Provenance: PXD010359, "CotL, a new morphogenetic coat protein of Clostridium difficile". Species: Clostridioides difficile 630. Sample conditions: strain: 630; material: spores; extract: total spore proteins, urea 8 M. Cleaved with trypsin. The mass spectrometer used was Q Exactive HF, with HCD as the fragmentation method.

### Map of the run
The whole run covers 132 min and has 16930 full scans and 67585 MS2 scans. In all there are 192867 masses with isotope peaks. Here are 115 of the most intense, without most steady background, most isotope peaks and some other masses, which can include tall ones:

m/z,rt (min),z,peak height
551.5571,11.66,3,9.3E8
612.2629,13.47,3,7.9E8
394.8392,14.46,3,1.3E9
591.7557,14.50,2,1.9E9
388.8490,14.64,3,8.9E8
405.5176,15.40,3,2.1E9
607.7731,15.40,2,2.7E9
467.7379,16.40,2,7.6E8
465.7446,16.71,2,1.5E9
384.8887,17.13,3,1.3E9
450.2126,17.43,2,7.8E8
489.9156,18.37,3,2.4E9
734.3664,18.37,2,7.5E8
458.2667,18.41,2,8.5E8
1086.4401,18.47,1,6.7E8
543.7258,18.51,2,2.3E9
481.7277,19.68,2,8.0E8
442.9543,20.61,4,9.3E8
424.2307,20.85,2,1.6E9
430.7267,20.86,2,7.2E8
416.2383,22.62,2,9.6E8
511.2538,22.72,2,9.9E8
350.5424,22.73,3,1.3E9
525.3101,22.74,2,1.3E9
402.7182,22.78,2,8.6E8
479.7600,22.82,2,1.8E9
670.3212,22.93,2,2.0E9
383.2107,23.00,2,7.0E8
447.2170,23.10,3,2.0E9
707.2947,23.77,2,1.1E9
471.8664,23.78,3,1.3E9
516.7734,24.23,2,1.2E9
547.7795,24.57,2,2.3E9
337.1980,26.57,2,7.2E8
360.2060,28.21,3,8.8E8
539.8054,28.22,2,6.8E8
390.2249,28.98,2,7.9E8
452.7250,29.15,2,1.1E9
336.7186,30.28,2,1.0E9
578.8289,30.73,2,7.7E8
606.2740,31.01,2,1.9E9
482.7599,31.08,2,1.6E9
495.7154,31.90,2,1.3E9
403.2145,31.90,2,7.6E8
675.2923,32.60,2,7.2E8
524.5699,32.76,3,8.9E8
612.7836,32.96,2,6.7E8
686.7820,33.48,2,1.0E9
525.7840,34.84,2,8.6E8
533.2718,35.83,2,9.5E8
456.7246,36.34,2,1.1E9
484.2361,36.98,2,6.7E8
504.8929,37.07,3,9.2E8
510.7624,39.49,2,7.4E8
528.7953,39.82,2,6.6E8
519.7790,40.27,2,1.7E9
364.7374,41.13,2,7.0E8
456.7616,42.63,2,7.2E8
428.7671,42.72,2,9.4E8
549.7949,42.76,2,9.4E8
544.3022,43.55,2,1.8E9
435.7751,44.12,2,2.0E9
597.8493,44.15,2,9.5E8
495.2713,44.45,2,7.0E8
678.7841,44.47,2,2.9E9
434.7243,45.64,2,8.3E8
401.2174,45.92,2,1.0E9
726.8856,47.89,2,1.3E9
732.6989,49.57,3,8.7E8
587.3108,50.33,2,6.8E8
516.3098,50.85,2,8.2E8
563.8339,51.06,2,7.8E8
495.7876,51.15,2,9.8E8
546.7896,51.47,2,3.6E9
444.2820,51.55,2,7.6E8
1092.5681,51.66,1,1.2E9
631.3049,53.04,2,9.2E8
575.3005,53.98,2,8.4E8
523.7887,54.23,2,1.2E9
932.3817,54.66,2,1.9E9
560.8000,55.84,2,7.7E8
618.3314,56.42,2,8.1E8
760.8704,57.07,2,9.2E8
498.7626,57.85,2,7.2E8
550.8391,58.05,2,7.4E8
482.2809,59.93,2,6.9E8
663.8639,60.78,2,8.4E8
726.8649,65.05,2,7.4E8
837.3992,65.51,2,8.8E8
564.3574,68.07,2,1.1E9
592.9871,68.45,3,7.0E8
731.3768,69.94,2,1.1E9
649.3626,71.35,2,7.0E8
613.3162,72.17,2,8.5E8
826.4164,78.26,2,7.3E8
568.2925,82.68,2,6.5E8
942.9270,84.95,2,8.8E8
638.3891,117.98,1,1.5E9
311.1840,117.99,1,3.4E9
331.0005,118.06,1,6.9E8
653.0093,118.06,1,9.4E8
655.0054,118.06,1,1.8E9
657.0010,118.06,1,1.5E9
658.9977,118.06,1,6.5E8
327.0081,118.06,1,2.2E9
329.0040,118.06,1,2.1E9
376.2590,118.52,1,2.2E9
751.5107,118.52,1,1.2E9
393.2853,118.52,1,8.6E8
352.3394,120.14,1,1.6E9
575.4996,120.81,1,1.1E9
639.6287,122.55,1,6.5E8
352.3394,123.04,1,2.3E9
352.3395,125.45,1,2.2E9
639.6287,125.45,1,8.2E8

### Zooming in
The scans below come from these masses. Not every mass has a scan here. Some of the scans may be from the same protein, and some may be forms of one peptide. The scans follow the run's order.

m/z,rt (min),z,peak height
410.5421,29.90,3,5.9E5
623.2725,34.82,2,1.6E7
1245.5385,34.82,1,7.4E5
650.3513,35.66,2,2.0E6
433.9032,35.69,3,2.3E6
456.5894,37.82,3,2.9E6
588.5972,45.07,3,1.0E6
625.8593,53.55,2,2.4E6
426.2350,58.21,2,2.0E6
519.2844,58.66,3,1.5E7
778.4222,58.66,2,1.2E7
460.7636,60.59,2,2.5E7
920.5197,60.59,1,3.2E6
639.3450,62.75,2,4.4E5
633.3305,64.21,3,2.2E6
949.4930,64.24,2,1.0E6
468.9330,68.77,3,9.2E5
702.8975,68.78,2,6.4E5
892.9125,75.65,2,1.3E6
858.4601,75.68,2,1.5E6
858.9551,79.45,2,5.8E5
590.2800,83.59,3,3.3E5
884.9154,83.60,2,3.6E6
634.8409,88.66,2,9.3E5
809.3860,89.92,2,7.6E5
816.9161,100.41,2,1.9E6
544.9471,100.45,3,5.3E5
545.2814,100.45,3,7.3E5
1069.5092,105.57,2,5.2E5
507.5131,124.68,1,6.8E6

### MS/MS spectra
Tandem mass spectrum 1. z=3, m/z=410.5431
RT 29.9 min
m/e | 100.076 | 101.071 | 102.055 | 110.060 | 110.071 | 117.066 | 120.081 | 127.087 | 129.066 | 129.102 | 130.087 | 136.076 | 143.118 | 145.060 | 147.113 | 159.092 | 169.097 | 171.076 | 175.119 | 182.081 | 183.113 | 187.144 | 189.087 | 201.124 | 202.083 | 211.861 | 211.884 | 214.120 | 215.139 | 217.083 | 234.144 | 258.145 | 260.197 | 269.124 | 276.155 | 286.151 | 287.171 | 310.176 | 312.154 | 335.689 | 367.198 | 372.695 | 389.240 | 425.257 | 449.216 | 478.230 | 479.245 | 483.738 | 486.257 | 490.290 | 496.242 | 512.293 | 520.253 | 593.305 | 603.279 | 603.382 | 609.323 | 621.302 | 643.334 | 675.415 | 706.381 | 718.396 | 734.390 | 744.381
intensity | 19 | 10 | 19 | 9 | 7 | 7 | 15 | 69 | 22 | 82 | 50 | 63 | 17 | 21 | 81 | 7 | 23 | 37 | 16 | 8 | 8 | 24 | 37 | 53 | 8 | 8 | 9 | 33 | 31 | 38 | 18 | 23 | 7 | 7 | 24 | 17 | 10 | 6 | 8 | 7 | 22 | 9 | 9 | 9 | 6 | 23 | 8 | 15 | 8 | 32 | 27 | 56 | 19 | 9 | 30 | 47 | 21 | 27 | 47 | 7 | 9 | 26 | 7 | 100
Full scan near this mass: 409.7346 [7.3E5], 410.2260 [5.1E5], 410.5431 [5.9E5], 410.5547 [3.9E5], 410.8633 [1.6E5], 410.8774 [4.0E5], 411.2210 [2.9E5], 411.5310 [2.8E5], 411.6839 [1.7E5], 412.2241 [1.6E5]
Best candidate: ERYATLEGYK, probability 99%
From: Glycogen synthase (glgA, Q18A79)
Labelled peaks:
ion	m/z
y1+	147.113
y2+	310.176
y3+	367.198
y4+	496.242
y5+	609.323
b2+	286.151
b3+	449.216
b4+	520.253
b5+	621.302
b6+	734.390
y1-H2O+	129.102
y1-NH3+	130.087
y4-H2O+	478.230
b2-NH3+	269.124
a1+	102.055
a5+	593.305
imm(Y)	136.076

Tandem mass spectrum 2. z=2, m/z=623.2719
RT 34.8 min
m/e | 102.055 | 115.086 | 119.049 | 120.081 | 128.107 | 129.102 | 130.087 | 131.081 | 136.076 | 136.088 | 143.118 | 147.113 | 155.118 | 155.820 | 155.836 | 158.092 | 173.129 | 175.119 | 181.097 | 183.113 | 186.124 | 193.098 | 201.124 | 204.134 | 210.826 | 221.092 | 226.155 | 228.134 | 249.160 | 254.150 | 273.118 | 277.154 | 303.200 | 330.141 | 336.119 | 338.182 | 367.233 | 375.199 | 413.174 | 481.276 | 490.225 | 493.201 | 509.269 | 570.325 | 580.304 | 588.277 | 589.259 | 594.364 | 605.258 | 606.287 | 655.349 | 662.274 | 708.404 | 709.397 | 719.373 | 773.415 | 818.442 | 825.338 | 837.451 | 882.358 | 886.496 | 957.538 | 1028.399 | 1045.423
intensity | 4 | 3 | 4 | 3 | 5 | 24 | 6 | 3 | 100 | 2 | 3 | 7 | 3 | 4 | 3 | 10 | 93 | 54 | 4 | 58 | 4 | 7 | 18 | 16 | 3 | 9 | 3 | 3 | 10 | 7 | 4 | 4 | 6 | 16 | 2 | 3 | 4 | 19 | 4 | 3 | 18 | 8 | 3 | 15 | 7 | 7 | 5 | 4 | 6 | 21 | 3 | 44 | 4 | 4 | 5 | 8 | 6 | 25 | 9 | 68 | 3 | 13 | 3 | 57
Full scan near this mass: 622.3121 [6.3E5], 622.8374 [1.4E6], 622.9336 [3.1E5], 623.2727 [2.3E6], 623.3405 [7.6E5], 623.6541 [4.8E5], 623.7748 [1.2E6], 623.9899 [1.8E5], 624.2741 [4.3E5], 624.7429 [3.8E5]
Best candidate: SIYGYGDDAER, probability 99%
From: Glycogen synthase (glgA, Q18A79)
Labelled peaks:
ion	m/z
y1+	175.119
y3+	375.199
y4+	490.225
y5+	605.258
y6+	662.274
y7+	825.338
y7++	413.174
y8+	882.358
y9+	1045.423
b2+	201.124
y1-NH3+	158.092
y9-NH3+	1028.399
b2-H2O+	183.113
a2+	173.129
int. YG-CO	193.098
int. YG	221.092
int. IY-CO	249.160
int. IY	277.154
int. YGD	336.119
imm(E)	102.055
imm(Y)	136.076

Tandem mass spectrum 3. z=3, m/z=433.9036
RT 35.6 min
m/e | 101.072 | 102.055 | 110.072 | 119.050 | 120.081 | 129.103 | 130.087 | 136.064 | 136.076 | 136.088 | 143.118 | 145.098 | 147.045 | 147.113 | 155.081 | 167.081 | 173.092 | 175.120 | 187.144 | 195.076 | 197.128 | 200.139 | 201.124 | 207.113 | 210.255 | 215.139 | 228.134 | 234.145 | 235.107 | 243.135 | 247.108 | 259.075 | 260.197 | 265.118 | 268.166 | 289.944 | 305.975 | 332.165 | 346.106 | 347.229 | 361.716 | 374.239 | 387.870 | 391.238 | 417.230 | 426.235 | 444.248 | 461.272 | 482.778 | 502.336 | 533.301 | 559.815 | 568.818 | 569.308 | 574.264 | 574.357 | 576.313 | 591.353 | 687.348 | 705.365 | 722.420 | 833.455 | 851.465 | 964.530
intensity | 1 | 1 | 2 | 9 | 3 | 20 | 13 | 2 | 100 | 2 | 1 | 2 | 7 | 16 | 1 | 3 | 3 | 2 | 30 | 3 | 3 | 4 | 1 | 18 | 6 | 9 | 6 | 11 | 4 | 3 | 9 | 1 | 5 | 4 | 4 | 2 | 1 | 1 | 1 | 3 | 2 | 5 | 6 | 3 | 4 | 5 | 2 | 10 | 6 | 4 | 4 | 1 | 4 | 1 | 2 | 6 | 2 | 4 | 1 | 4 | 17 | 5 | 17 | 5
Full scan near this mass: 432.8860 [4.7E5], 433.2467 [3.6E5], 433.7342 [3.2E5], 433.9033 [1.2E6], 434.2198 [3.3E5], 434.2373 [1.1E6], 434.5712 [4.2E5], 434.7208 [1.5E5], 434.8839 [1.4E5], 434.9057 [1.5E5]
Best candidate: YATLEGYKNIK, probability 99%
From: Glycogen synthase (glgA, Q18A79)
Labelled peaks:
ion	m/z
y1+	147.113
y2+	260.197
y3+	374.239
y4+	502.336
y6+	722.420
y6++	361.716
y7+	851.465
y7++	426.235
y8++	482.778
y9++	533.301
y10++	568.818
b2+	235.107
y1-H2O+	129.103
y1-NH3+	130.087
y7-H2O+	833.455
y7-H2O++	417.230
y10-H2O++	559.815
a2+	207.113
int. AT-CO	145.098
int. AT-H2O	155.081
int. AT	173.092
int. TL-CO	187.144
int. TL-H2O	197.128
int. NI-CO	200.139
int. TL	215.139
int. NI	228.134
int. LE	243.135
imm(E)	102.055
imm(Y)	136.076

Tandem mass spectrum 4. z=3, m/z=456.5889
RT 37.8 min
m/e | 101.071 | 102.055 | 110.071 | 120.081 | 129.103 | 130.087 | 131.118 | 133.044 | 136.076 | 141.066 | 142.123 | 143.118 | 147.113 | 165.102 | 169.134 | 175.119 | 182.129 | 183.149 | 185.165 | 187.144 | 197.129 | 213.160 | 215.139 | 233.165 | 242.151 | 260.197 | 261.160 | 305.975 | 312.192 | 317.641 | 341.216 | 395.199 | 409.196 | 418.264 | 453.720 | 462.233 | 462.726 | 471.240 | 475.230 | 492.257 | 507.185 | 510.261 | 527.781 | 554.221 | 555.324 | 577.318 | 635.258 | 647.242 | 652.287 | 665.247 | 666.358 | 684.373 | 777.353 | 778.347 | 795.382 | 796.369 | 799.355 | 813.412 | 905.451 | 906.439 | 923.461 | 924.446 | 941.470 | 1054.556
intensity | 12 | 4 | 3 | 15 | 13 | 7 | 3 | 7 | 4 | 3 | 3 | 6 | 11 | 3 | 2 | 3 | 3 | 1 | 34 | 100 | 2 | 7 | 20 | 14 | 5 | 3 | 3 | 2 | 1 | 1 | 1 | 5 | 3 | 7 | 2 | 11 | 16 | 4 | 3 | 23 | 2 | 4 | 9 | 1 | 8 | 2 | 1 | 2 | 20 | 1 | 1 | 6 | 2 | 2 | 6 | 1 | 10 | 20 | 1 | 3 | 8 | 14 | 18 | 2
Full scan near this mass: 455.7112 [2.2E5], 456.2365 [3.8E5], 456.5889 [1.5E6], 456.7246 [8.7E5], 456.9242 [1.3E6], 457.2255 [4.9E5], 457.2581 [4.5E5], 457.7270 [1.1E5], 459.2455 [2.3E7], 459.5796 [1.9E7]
Best candidate: TLVIQEEHGTLK, probability 99%
From: UxaA family hydrolase (KRQ00_003726, A0A9P3WVX4)
Labelled peaks:
ion	m/z
y1+	147.113
y2+	260.197
y4+	418.264
y5+	555.324
y6+	684.373
y7+	813.412
y8+	941.470
y8++	471.240
y9+	1054.556
y9++	527.781
y10++	577.318
b2+	215.139
y1-H2O+	129.103
y1-NH3+	130.087
y6-H2O+	666.358
y8-H2O+	923.461
y8-NH3+	924.446
y8-H2O++	462.233
y8-NH3++	462.726
b2-H2O+	197.129
a2+	187.144
int. LV-CO	185.165
int. LV	213.160
int. IQ	242.151
imm(Q)	101.071
imm(E)	102.055
imm(H)	110.071

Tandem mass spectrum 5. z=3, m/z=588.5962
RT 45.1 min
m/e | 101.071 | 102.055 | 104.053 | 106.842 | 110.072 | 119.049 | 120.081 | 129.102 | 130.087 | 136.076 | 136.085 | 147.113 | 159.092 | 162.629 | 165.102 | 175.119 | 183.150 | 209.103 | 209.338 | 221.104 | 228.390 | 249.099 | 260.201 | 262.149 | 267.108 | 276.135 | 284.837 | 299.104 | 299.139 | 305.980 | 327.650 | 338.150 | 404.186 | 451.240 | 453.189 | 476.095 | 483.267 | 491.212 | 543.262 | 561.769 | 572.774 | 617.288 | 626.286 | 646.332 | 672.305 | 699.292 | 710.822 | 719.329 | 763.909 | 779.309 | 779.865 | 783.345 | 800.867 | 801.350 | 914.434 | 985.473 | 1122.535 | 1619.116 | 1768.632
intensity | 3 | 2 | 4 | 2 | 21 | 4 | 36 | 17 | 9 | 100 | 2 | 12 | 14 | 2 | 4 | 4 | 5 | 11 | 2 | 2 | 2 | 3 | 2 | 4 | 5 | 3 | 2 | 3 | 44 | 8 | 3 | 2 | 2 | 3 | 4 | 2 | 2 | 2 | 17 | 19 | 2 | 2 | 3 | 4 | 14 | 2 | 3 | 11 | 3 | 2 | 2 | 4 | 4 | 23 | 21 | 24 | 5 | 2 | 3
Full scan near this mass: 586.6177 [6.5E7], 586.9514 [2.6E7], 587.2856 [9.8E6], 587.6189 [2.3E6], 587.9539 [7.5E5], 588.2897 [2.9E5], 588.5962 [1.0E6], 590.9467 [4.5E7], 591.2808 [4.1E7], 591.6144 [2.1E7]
Best candidate: YYWEHALEEGSHSR, probability 99%
From: 2-isopropylmalate synthase (leuA, Q18AI7)
Labelled peaks:
ion	m/z
y1+	175.119
y2+	262.149
y5+	543.262
y6+	672.305
y7+	801.350
y8+	914.434
y9+	985.473
y10+	1122.535
y10++	561.769
y11++	626.286
y12++	719.329
y13++	800.867
b5+	779.309
y6-H2O++	327.650
y7-H2O+	783.345
y11-H2O++	617.288
y12-NH3++	710.822
a2+	299.139
int. HA	209.103
int. EH-H2O	249.099
int. EH	267.108
int. WEH	453.189
imm(E)	102.055
imm(H)	110.072
imm(Y)	136.076
imm(W)	159.092

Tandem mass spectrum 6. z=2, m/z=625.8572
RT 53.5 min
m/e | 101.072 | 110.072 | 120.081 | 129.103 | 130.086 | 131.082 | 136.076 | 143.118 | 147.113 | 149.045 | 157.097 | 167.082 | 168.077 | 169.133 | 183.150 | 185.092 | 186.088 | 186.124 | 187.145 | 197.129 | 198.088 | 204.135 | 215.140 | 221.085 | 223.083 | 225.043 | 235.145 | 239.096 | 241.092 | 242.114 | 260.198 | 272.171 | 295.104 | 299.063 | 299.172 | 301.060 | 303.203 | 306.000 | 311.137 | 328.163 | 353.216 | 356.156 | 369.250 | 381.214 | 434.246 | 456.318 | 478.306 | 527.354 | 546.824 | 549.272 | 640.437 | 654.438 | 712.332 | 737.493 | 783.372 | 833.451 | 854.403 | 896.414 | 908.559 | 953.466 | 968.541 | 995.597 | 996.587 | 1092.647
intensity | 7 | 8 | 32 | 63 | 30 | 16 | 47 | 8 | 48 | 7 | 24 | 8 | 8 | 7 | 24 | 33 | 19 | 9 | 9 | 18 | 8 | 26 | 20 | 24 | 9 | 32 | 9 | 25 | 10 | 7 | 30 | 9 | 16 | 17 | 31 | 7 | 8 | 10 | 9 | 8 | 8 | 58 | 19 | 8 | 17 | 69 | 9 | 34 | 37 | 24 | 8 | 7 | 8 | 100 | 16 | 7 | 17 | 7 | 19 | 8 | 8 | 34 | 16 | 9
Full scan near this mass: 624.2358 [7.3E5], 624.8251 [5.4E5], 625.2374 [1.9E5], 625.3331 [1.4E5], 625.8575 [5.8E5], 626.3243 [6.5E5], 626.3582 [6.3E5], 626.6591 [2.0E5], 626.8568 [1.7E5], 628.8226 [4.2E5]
Best candidate: GTPSGNPIAPVIK, probability 99%
From: UxaA family hydrolase (KRQ00_003726, A0A9P3WVX4)
Labelled peaks:
ion	m/z
y1+	147.113
y2+	260.198
y4+	456.318
y5+	527.354
y6+	640.437
y7+	737.493
y7++	369.250
y9+	908.559
y10+	995.597
y11+	1092.647
y11++	546.824
y1-H2O+	129.103
y1-NH3+	130.086
a2+	131.082
int. PSG	242.114
int. PSGN	356.156
int. PIAPV	478.306

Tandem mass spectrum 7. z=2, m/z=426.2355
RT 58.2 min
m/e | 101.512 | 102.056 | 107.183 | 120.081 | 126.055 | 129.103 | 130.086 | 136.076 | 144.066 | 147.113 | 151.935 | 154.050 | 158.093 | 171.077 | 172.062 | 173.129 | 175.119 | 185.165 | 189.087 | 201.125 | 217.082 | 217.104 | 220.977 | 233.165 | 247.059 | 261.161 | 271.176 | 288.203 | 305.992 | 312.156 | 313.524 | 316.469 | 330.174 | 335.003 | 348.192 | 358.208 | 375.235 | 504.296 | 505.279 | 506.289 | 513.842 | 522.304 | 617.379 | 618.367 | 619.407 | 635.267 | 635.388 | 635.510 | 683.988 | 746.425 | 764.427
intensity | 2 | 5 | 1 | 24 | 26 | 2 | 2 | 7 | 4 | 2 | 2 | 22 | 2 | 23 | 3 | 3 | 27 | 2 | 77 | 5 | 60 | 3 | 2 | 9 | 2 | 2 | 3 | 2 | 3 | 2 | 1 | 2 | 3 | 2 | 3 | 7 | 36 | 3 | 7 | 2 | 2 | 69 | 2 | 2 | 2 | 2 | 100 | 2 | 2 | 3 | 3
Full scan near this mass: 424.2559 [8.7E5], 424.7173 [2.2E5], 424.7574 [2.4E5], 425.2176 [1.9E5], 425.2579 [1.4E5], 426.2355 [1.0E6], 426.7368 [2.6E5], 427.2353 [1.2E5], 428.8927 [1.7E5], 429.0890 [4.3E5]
Best candidate: SELFSLR, probability 99%
From: Large ribosomal subunit protein uL29 (rpmC, Q18CG9)
Labelled peaks:
ion	m/z
y1+	175.119
y2+	288.203
y3+	375.235
y4+	522.304
y5+	635.388
y6+	764.427
b2+	217.082
y1-NH3+	158.093
y2-NH3+	271.176
y3-NH3+	358.208
y4-H2O+	504.296
y4-NH3+	505.279
y5-H2O+	617.379
y5-NH3+	618.367
y6-H2O+	746.425
b3-H2O+	312.156
a2+	189.087
int. SL-CO	173.129
int. SL	201.125
int. LF-CO	233.165
int. LF	261.161
int. LFS	348.192
imm(E)	102.056
imm(F)	120.081

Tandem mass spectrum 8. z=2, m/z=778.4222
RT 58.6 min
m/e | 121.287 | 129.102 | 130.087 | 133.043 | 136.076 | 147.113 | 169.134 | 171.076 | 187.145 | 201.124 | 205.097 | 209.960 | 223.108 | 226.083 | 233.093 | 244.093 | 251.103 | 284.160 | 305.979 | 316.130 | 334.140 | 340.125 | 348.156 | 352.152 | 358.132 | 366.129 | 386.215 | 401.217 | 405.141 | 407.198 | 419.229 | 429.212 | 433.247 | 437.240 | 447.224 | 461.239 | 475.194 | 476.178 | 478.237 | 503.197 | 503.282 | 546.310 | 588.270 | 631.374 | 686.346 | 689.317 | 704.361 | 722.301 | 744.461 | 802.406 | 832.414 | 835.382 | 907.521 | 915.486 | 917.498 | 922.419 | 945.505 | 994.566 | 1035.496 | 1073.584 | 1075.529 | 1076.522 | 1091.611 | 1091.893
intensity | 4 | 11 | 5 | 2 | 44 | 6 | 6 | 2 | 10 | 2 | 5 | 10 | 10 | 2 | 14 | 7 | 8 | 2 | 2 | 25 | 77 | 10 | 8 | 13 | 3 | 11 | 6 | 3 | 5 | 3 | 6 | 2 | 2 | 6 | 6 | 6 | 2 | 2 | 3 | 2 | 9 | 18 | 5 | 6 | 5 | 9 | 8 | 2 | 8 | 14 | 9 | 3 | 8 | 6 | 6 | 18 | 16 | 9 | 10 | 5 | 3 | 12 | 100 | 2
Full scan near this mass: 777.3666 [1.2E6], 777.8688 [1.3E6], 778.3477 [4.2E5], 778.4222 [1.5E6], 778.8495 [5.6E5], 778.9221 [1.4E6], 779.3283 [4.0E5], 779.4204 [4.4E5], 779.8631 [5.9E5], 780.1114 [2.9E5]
Best candidate: YSTIPSYLKDQLK, probability 99%
From: Glycogen synthase (glgA, Q18A79)
Labelled peaks:
ion	m/z
y1+	147.113
y4+	503.282
y5+	631.374
y6+	744.461
y7+	907.521
y8+	994.566
y9+	1091.611
y9++	546.310
b2+	251.103
b3+	352.152
y1-H2O+	129.102
y1-NH3+	130.087
b2-H2O+	233.093
b3-H2O+	334.140
b4-H2O+	447.224
a2+	223.108
int. DQ	244.093
int. PSY	348.156
int. IPSY	461.239
int. PSYLKD	704.361
imm(Y)	136.076
Likely also present: YSDLC[Carbamidomethyl]IITSDNPR/2 at m/z 777.37, with b3+ 366.129, y3+ 386.215, y5+ 588.270, y6+ 689.317, y7+ 802.406, y8+ 915.486

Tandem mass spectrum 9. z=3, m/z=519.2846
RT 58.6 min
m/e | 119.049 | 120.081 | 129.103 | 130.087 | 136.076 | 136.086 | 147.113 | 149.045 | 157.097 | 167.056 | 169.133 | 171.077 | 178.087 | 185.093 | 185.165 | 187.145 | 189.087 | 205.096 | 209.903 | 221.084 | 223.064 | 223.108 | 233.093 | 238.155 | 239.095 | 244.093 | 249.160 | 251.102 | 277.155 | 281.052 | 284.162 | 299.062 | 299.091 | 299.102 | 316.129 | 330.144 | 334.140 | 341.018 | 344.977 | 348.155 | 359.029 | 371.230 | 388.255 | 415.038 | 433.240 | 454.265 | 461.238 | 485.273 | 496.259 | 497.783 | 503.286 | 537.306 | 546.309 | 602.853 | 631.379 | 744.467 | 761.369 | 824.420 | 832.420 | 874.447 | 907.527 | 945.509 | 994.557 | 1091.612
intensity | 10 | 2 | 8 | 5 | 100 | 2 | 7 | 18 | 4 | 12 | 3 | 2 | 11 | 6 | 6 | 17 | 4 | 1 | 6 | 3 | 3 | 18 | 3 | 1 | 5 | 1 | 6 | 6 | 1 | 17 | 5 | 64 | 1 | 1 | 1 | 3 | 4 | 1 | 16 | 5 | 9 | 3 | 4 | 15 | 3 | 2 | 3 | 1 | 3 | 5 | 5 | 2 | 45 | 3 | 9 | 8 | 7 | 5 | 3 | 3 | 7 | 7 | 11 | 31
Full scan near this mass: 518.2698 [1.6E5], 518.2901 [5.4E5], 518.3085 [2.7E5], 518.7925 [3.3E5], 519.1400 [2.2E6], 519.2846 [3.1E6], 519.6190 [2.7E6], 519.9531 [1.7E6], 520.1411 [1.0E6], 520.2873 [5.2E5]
The same neutral mass as scan 8, at another charge and at about the same time. Recurring here: scan 8's y1+, y4+, y5+, y6+, y7+, y8+, y9+ and y9++.
Best candidate: YSTIPSYLKDQLK, probability 99%
From: Glycogen synthase (glgA, Q18A79)
Labelled peaks:
ion	m/z
y1+	147.113
y3+	388.255
y4+	503.286
y5+	631.379
y6+	744.467
y7+	907.527
y7++	454.265
y8+	994.557
y8++	497.783
y9+	1091.612
y9++	546.309
y10++	602.853
b2+	251.102
y1-H2O+	129.103
y1-NH3+	130.087
y3-NH3+	371.230
y4-H2O+	485.273
y9-H2O++	537.306
b2-H2O+	233.093
b3-H2O+	334.140
a2+	223.108
int. PS-CO	157.097
int. ST-H2O	171.077
int. PS	185.093
int. ST	189.087
int. DQ	244.093
int. YL-CO	249.160
int. YL	277.155
int. PSY-H2O	330.144
int. PSY	348.155
int. IPSY	461.238
imm(Y)	136.076

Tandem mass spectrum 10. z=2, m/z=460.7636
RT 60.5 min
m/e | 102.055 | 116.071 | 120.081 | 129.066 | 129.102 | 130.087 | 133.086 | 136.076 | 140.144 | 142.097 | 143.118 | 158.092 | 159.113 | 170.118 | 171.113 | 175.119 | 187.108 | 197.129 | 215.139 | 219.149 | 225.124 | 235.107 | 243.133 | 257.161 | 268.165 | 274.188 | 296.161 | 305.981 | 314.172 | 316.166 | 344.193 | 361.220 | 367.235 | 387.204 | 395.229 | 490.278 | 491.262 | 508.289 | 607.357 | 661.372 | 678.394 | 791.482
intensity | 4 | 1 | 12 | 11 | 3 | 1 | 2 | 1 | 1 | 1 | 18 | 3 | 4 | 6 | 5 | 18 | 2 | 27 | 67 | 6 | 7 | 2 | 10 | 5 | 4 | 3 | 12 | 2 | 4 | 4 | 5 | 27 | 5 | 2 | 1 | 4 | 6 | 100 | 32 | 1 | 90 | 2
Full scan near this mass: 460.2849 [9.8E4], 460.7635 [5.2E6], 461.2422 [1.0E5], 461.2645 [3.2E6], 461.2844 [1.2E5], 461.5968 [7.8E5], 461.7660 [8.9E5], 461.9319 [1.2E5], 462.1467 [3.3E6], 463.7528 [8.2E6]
Best candidate: EIAVFSVR, probability 99%
From: Glycogen synthase (glgA, Q18A79)
Labelled peaks:
ion	m/z
y1+	175.119
y2+	274.188
y3+	361.220
y4+	508.289
y5+	607.357
y6+	678.394
y7+	791.482
b2+	243.133
b3+	314.172
y1-NH3+	158.092
y2-NH3+	257.161
y3-NH3+	344.193
y4-H2O+	490.278
y4-NH3+	491.262
y6-NH3+	661.372
b2-H2O+	225.124
b3-H2O+	296.161
b4-H2O+	395.229
a1+	102.055
a2+	215.139
int. AV-CO	143.118
int. SV-CO	159.113
int. AV	171.113
int. SV	187.108
int. FS	235.107
imm(F)	120.081

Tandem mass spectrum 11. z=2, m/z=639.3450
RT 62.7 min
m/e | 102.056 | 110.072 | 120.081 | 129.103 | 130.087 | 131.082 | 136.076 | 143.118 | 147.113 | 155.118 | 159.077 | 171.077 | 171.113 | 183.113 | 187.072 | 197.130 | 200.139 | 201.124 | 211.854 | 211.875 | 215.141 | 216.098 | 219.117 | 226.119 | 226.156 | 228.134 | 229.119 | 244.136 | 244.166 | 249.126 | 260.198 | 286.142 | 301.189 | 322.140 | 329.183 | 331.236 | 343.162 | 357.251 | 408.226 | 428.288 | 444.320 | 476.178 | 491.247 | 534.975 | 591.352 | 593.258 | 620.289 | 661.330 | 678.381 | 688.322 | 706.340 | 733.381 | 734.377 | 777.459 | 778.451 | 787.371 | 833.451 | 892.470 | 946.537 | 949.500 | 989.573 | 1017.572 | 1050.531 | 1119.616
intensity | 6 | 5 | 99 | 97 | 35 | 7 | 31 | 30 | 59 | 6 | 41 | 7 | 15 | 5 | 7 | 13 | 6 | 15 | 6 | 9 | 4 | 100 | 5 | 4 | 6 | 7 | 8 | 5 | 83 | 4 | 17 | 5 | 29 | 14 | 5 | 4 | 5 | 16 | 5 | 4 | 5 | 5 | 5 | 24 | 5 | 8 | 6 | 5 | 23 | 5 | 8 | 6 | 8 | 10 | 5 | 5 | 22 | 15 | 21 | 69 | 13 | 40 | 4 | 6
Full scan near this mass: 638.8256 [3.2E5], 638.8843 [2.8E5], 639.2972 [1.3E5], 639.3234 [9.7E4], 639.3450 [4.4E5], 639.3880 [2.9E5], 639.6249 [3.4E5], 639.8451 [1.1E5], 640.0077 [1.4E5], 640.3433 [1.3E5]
Best candidate: TGGLGDVSYALPK, probability 90%
From: Glycogen synthase (glgA, Q18A79)
Labelled peaks:
ion	m/z
y1+	147.113
y2+	244.166
y3+	357.251
y4+	428.288
y5+	591.352
y6+	678.381
y7+	777.459
y9+	949.500
y11+	1119.616
b2+	159.077
b3+	216.098
b4+	329.183
y1-H2O+	129.103
y1-NH3+	130.087
y2-H2O+	226.156
a2+	131.082
a4+	301.189
int. GL-CO	143.118
int. GL	171.113
int. GGL	228.134
int. LGD	286.142
int. SYA	322.140
int. GLGD	343.162
imm(Y)	136.076

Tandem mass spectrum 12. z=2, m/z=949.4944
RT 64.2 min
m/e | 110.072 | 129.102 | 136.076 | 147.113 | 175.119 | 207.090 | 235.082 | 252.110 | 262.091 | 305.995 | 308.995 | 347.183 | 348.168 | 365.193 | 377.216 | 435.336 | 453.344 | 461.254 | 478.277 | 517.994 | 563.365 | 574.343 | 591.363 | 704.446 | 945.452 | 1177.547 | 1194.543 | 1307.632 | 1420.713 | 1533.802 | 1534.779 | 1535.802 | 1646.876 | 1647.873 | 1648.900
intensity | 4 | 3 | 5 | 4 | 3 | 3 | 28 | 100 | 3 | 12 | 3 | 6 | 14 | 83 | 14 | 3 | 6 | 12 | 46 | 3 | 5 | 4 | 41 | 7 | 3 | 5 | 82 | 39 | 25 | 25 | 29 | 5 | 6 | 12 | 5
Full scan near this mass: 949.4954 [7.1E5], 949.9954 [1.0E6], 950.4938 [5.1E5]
Best candidate: NHILILPTSVC[Carbamidomethyl]ASDTTR, probability 90%
From: UxaA family hydrolase (KRQ00_003726, A0A9P3WVX4)
Labelled peaks:
ion	m/z
y1+	175.119
y3+	377.216
y11+	1194.543
y12+	1307.632
y13+	1420.713
y14+	1533.802
y15+	1646.876
b2+	252.110
b3+	365.193
b4+	478.277
b5+	591.363
b6+	704.446
b2-NH3+	235.082
b3-H2O+	347.183
b3-NH3+	348.168
b4-NH3+	461.254
a5+	563.365
int. ILIL	453.344
imm(H)	110.072

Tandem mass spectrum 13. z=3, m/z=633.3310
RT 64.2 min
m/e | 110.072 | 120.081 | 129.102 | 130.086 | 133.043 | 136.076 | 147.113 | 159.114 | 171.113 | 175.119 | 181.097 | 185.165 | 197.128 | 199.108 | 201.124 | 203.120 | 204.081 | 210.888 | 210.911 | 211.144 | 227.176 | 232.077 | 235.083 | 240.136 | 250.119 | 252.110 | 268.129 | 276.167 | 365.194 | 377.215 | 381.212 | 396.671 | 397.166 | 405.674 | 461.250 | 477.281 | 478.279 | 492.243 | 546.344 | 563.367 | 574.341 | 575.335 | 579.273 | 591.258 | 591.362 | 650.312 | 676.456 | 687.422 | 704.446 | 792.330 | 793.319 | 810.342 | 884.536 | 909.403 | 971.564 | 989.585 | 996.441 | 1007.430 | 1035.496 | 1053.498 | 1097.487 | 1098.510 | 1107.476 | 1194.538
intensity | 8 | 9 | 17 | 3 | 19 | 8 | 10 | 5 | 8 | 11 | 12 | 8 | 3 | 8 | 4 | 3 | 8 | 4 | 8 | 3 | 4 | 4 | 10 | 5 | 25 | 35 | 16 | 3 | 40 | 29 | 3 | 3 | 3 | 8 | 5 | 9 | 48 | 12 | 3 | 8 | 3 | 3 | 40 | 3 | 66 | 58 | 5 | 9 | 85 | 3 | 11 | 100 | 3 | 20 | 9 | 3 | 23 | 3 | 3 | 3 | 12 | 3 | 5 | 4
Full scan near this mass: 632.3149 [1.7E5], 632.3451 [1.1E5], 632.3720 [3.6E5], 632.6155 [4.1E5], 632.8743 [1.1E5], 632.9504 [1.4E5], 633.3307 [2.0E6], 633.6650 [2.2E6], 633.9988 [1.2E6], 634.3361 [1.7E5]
The same neutral mass as scan 12, at another charge and at about the same time. Shared peaks include that scan's b2+, b3+, b4+, b5+, b6+, y1+, y3+ and y11+.
Best candidate: NHILILPTSVC[Carbamidomethyl]ASDTTR, probability 99%
From: UxaA family hydrolase (KRQ00_003726, A0A9P3WVX4)
Labelled peaks:
ion	m/z
y1+	175.119
y2+	276.167
y3+	377.215
y4+	492.243
y5+	579.273
y6+	650.312
y7+	810.342
y7++	405.674
y8+	909.403
y9+	996.441
y10+	1097.487
y11+	1194.538
b2+	252.110
b3+	365.194
b4+	478.279
b5+	591.362
b6+	704.446
b9+	989.585
y7-H2O+	792.330
y7-NH3+	793.319
y7-H2O++	396.671
y7-NH3++	397.166
b2-NH3+	235.083
b4-NH3+	461.250
b5-NH3+	574.341
b6-NH3+	687.422
b8-H2O+	884.536
b9-H2O+	971.564
a5+	563.367
a6+	676.456
int. PT-CO	171.113
int. PT-H2O	181.097
int. PT	199.108
int. C[Carbamidomethyl]A-CO	204.081
int. LP	211.144
int. IL	227.176
int. C[Carbamidomethyl]A	232.077
imm(H)	110.072
imm(C(cam))	133.043

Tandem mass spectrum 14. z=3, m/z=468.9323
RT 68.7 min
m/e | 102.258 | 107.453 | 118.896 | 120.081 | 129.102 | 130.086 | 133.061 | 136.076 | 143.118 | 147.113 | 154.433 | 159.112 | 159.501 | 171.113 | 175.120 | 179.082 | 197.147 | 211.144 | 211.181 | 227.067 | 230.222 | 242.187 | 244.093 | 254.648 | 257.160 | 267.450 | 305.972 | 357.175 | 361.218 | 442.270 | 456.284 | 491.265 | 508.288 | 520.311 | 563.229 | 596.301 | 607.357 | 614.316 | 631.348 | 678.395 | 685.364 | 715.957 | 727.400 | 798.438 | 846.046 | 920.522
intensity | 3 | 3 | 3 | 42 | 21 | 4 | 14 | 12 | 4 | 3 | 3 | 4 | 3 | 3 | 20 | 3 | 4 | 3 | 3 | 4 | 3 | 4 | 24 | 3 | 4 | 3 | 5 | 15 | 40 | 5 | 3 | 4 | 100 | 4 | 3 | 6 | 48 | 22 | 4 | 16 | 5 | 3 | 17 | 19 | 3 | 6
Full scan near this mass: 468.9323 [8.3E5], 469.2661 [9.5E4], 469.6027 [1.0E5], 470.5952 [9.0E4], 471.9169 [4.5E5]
Relative to scan 10, this peptide measures about 484.26 Da heavier. Shared peaks include that scan's y1+, y3+, y4+, y5+ and y6+. Moved by the same mass: scan 10's b2+ to 727.400 (b6+ here), b3+ to 798.438 (b7+ here).
Best candidate: DQLKEIAVFSVR, probability 99%
From: Glycogen synthase (glgA, Q18A79)
Labelled peaks:
ion	m/z
y1+	175.120
y3+	361.218
y4+	508.288
y4++	254.648
y5+	607.357
y6+	678.395
y8+	920.522
b2+	244.093
b3+	357.175
b5+	614.316
b6+	727.400
b7+	798.438
y2-NH3+	257.160
y4-NH3+	491.265
b2-NH3+	227.067
b5-H2O+	596.301
int. AV-CO	143.118
int. AV	171.113
int. LK	242.187
int. KEIA	442.270
imm(F)	120.081

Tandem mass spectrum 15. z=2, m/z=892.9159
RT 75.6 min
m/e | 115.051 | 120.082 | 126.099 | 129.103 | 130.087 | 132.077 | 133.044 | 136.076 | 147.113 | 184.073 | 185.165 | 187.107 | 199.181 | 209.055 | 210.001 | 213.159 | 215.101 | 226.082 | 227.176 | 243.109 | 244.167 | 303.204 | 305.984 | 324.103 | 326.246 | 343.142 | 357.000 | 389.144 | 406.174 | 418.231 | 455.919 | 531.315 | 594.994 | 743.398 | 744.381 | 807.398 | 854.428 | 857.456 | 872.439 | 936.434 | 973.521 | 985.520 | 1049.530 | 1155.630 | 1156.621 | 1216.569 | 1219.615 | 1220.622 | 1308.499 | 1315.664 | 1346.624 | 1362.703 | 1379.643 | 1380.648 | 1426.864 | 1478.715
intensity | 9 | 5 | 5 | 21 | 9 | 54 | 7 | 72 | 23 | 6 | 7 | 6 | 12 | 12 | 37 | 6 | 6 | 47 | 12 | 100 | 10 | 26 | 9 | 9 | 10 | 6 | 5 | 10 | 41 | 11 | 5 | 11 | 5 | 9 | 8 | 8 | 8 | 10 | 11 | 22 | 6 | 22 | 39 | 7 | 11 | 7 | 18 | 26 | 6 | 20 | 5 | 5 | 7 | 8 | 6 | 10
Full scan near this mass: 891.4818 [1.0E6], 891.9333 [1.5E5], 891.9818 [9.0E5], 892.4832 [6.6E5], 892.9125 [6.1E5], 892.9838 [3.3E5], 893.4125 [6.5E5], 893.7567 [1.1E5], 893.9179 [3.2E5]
Best candidate: NQYC[Carbamidomethyl]GLLEM[Oxidation]ELDGVK, probability 99%
From: Glycogen synthase (glgA, Q18A79)
Labelled peaks:
ion	m/z
y1+	147.113
y3+	303.204
y4+	418.231
y5+	531.315
y7+	807.398
y8+	936.434
y9+	1049.530
y11+	1219.615
y12+	1379.643
b2+	243.109
b3+	406.174
y1-H2O+	129.103
y1-NH3+	130.087
y7-CH4SO+	743.398
y8-CH4SO+	872.439
y9-CH4SO+	985.520
y11-CH4SO+	1155.630
y12-CH4SO+	1315.664
y13-CH4SO+	1478.715
b2-NH3+	226.082
b3-NH3+	389.144
int. LL-CO	199.181
int. LL	227.176
int. YC[Carbamidomethyl]	324.103
imm(C(cam))	133.044
imm(Y)	136.076
y11+ 13C	1220.622
y12+ 13C	1380.648

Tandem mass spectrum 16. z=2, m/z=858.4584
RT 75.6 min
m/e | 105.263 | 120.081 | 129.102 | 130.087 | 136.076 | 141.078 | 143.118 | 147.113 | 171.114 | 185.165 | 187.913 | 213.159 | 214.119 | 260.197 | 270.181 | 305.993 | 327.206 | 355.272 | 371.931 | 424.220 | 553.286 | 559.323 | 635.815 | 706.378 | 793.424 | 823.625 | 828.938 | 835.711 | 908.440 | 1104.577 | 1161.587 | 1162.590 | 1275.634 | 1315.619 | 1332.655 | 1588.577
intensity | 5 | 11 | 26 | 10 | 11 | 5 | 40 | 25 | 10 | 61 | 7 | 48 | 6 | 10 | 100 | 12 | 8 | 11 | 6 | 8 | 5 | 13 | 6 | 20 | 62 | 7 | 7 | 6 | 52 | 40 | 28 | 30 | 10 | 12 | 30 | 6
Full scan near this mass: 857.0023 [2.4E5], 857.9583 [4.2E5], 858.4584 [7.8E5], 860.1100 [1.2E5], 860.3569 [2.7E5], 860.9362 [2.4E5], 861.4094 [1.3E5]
Best candidate: IVGIGNGPVDSFNNALK isolated at M+1, probability 99%
From: 2-isopropylmalate synthase (leuA, Q18AI7)
Labelled peaks:
ion	m/z
y1+	147.113
y2+	260.197
y5+	559.323
y6+	706.378
y7+	793.424
y8+	908.440
y10+	1104.577
y11+	1161.587
y12+	1275.634
y13+	1332.655
b2+	213.159
b3+	270.181
y1-H2O+	129.102
y1-NH3+	130.087
y13-NH3+	1315.619
a2+	185.165
int. GI-CO	143.118
int. GI	171.114
imm(F)	120.081
y11+ 13C	1162.590

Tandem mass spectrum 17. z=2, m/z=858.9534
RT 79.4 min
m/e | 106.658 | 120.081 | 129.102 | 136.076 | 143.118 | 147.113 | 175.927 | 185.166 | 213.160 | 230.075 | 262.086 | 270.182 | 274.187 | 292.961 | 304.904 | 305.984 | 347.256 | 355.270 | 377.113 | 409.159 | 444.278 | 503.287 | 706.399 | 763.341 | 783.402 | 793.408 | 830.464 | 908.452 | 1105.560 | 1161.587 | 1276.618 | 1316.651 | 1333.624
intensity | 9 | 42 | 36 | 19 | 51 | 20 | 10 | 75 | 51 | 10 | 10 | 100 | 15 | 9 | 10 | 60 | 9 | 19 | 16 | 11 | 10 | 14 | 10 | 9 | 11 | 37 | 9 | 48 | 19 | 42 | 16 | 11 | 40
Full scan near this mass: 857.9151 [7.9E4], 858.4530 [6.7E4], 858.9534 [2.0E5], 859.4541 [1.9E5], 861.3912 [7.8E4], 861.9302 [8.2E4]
Best candidate: IVGIGN[Deamidated]GPVDSFNNALK isolated at M+1, probability 85%; else another sequence or form, probability 15%
From: 2-isopropylmalate synthase (leuA, Q18AI7)
Labelled peaks:
ion	m/z
y1+	147.113
y6+	706.399
y7+	793.408
y8+	908.452
y11+	1161.587
y12+	1276.618
y13+	1333.624
b2+	213.160
b3+	270.182
y1-H2O+	129.102
a2+	185.166
imm(F)	120.081

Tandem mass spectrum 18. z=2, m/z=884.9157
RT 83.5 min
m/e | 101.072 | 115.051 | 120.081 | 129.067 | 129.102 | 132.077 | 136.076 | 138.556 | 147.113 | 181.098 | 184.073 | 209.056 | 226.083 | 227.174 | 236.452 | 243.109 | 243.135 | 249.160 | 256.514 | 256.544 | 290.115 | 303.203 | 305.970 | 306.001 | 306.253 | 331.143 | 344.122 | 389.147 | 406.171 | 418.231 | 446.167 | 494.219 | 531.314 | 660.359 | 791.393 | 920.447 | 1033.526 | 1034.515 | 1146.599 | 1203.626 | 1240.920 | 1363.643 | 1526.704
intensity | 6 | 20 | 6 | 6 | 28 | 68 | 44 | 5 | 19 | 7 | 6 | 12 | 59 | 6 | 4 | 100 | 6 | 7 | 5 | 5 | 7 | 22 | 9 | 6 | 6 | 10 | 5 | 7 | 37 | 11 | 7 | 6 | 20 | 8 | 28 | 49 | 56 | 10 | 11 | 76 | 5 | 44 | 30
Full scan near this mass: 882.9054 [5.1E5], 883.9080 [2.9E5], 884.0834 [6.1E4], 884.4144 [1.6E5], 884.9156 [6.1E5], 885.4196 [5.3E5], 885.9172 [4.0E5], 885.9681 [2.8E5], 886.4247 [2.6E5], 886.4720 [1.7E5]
Relative to scan 15, this peptide measures about 16.00 Da lighter. Shared peaks include that scan's b2+, b3+, y1+, y3+, y4+ and y5+. Shifted by that mass: scan 15's y7+ to 791.393, y8+ to 920.447, y9+ to 1033.526, y11+ to 1203.626, y12+ to 1363.643.
Best candidate: NQYC[Carbamidomethyl]GLLEMELDGVK, probability 99%
From: Glycogen synthase (glgA, Q18A79)
Labelled peaks:
ion	m/z
y1+	147.113
y3+	303.203
y4+	418.231
y5+	531.314
y6+	660.359
y7+	791.393
y8+	920.447
y9+	1033.526
y10+	1146.599
y11+	1203.626
y12+	1363.643
y13+	1526.704
b2+	243.109
b3+	406.171
y1-H2O+	129.102
b2-NH3+	226.083
b3-NH3+	389.147
int. LL	227.174
int. LE	243.135
int. C[Carbamidomethyl]GL	331.143
imm(Q)	101.072
imm(Y)	136.076

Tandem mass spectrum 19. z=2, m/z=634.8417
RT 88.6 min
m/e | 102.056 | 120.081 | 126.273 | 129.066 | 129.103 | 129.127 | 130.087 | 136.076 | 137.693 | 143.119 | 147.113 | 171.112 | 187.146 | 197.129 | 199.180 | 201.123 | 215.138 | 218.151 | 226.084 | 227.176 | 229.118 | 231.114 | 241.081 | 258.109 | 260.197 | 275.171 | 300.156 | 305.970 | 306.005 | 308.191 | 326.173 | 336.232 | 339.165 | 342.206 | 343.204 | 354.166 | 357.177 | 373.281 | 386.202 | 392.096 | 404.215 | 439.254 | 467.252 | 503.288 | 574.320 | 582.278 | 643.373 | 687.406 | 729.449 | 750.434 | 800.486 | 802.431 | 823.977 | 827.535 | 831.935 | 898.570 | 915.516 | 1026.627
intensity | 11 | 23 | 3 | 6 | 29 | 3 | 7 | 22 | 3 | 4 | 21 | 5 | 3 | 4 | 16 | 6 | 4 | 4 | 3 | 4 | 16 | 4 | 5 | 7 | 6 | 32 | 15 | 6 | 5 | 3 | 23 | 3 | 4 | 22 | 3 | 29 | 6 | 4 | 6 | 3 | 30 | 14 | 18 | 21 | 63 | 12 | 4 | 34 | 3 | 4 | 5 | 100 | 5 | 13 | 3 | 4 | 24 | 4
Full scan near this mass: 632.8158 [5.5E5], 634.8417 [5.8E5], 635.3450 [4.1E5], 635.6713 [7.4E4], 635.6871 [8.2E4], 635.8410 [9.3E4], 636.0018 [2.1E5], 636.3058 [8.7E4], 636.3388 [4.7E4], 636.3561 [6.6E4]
Best candidate: [Gln->pyro-Glu]-QEIIDIAVEGAK, probability 99%
From: 2-isopropylmalate synthase (leuA, Q18AI7)
Labelled peaks:
ion	m/z
y1+	147.113
y2+	218.151
y3+	275.171
y4+	404.215
y5+	503.288
y6+	574.320
y7+	687.406
y8+	802.431
y9+	915.516
b2+	241.081
b3+	354.166
b4+	467.252
b5+	582.278
y1-H2O+	129.103
y1-NH3+	130.087
y2-NH3+	201.123
y4-H2O+	386.202
a3+	326.173
a4+	439.254
int. GA	129.066
int. AV-CO	143.119
int. AV	171.112
int. II-CO	199.180
int. II	227.176
int. ID	229.118
int. EGA	258.109
int. DIA	300.156
int. IID	342.206
int. AVEG	357.177
imm(E)	102.056

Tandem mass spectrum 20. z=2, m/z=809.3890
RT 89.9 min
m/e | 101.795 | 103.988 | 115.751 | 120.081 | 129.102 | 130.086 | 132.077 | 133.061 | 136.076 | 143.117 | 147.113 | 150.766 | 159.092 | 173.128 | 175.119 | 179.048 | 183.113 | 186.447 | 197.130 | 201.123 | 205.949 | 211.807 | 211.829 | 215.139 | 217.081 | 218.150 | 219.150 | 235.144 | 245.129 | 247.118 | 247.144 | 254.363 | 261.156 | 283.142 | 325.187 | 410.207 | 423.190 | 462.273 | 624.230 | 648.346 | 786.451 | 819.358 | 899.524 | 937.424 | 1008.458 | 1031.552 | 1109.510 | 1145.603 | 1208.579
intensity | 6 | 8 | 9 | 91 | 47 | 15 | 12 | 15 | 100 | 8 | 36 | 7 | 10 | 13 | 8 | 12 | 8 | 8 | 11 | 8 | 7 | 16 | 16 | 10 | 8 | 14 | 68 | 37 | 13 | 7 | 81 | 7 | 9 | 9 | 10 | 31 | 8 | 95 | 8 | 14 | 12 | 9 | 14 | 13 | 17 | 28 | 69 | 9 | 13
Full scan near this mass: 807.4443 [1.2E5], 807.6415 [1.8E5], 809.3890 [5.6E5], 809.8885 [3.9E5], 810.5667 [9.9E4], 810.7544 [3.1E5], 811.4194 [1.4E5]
Best candidate: VFYVTAEC[Carbamidomethyl]WPFAK, probability 99%
From: Glycogen synthase (glgA, Q18A79)
Labelled peaks:
ion	m/z
y1+	147.113
y2+	218.150
y4+	462.273
y5+	648.346
y7+	937.424
y8+	1008.458
y9+	1109.510
y10+	1208.579
b2+	247.144
b3+	410.207
y1-H2O+	129.102
y1-NH3+	130.086
y2-NH3+	201.123
a2+	219.150
int. PF	245.129
imm(F)	120.081
imm(Y)	136.076
imm(W)	159.092

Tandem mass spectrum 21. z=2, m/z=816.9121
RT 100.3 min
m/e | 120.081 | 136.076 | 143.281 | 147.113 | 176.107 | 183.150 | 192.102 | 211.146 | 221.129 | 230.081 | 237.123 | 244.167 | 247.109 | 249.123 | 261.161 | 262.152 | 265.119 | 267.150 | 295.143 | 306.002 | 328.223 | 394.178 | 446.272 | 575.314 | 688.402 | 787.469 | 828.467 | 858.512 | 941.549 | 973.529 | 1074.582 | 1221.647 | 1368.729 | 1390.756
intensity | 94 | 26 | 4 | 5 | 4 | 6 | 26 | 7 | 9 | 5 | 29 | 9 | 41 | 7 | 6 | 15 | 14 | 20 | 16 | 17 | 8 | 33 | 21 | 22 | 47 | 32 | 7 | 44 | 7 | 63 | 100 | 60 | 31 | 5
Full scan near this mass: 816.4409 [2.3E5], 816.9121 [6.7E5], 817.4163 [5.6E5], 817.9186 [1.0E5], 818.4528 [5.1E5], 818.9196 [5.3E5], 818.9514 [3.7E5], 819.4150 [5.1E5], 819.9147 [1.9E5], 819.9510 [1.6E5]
Best candidate: YTFFTDAVLEAISR, probability 90%
From: Glycogen synthase (glgA, Q18A79)
Labelled peaks:
ion	m/z
y2+	262.152
y4+	446.272
y5+	575.314
y6+	688.402
y7+	787.469
y8+	858.512
y9+	973.529
y10+	1074.582
y11+	1221.647
y12+	1368.729
b2+	265.119
b2-H2O+	247.109
b3-H2O+	394.178
a2+	237.123
int. TF-CO	221.129
int. TF	249.123
int. FF-CO	267.150
int. FF	295.143
imm(F)	120.081
imm(Y)	136.076

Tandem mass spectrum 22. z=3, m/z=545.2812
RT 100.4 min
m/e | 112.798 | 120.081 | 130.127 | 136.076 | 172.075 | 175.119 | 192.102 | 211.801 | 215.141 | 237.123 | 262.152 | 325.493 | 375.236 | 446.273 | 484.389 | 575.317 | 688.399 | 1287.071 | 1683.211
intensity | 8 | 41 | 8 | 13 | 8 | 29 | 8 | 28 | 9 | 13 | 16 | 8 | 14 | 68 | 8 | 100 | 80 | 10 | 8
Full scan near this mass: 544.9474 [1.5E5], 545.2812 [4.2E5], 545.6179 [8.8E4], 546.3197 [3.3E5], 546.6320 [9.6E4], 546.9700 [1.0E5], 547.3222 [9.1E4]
Best candidate: YTFFTDAVLEAISR isolated at M+1, probability 90%
From: Glycogen synthase (glgA, Q18A79)
Labelled peaks:
ion	m/z
y1+	175.119
y2+	262.152
y3+	375.236
y4+	446.273
y5+	575.317
y6+	688.399
a2+	237.123
imm(F)	120.081
imm(Y)	136.076

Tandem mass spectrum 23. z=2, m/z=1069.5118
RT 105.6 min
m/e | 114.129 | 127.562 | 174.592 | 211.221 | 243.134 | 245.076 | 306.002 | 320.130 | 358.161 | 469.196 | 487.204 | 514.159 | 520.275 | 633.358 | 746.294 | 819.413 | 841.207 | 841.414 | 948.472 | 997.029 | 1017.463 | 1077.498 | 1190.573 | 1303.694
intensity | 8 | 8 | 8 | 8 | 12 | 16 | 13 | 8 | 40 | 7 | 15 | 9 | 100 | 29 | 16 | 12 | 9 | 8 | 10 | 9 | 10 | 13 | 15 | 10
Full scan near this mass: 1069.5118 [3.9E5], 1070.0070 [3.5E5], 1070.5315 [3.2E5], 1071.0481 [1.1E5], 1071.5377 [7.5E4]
Best candidate: no reliable match

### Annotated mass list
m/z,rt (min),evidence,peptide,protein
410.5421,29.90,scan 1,ERYATLEGYK,glgA
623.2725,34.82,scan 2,SIYGYGDDAER,glgA
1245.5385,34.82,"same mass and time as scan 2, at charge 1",SIYGYGDDAER,glgA
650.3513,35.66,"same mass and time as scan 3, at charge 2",YATLEGYKNIK,glgA
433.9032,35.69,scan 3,YATLEGYKNIK,glgA
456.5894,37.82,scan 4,TLVIQEEHGTLK,UxaA family hydrolase (A0A9P3WVX4)
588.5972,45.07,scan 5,YYWEHALEEGSHSR,leuA
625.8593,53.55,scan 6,GTPSGNPIAPVIK,UxaA family hydrolase (A0A9P3WVX4)
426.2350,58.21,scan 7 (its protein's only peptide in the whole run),SELFSLR,rpmC (rests on one peptide)
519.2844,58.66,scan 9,YSTIPSYLKDQLK,glgA
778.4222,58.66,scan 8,YSTIPSYLKDQLK,glgA
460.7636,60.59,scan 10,EIAVFSVR,glgA
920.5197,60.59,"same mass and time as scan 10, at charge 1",EIAVFSVR,glgA
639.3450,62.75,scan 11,TGGLGDVSYALPK,glgA
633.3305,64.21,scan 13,NHILILPTSVC[Carbamidomethyl]ASDTTR,UxaA family hydrolase (A0A9P3WVX4)
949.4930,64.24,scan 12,NHILILPTSVC[Carbamidomethyl]ASDTTR,UxaA family hydrolase (A0A9P3WVX4)
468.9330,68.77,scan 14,DQLKEIAVFSVR,glgA
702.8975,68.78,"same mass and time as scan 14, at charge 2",DQLKEIAVFSVR,glgA
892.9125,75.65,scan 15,NQYC[Carbamidomethyl]GLLEM[Oxidation]ELDGVK,glgA
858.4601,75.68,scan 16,IVGIGNGPVDSFNNALK isolated at M+1,leuA
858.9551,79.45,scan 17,IVGIGN[Deamidated]GPVDSFNNALK isolated at M+1,leuA
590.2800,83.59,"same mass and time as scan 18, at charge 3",NQYC[Carbamidomethyl]GLLEMELDGVK,glgA
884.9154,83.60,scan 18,NQYC[Carbamidomethyl]GLLEMELDGVK,glgA
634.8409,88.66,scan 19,[Gln->pyro-Glu]-QEIIDIAVEGAK,leuA
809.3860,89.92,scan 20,VFYVTAEC[Carbamidomethyl]WPFAK,glgA
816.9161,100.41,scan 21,YTFFTDAVLEAISR,glgA
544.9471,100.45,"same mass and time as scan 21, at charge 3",YTFFTDAVLEAISR,glgA
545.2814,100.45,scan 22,YTFFTDAVLEAISR isolated at M+1,glgA
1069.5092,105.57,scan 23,not assigned,-
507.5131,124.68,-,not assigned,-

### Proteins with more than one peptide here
- Scans 1, 2, 3, 8, 9, 10, 11, 14, 15, 18, 20, 21 and 22: 10 peptides of Glycogen synthase (glgA, Q18A79). These scans cover residues 3-28, 44-64, 69-83, 101-125 and 149-161 of its 480 residues.
- Scans 4, 6, 12 and 13: 3 peptides of UxaA family hydrolase (KRQ00_003726, A0A9P3WVX4). These scans cover residues 17-33, 106-117 and 306-318 of its 386 residues.
- Scans 5, 16, 17 and 19: 3 peptides of 2-isopropylmalate synthase (leuA, Q18AI7). These scans cover residues 142-153, 481-497 and 508-521 of its 580 residues.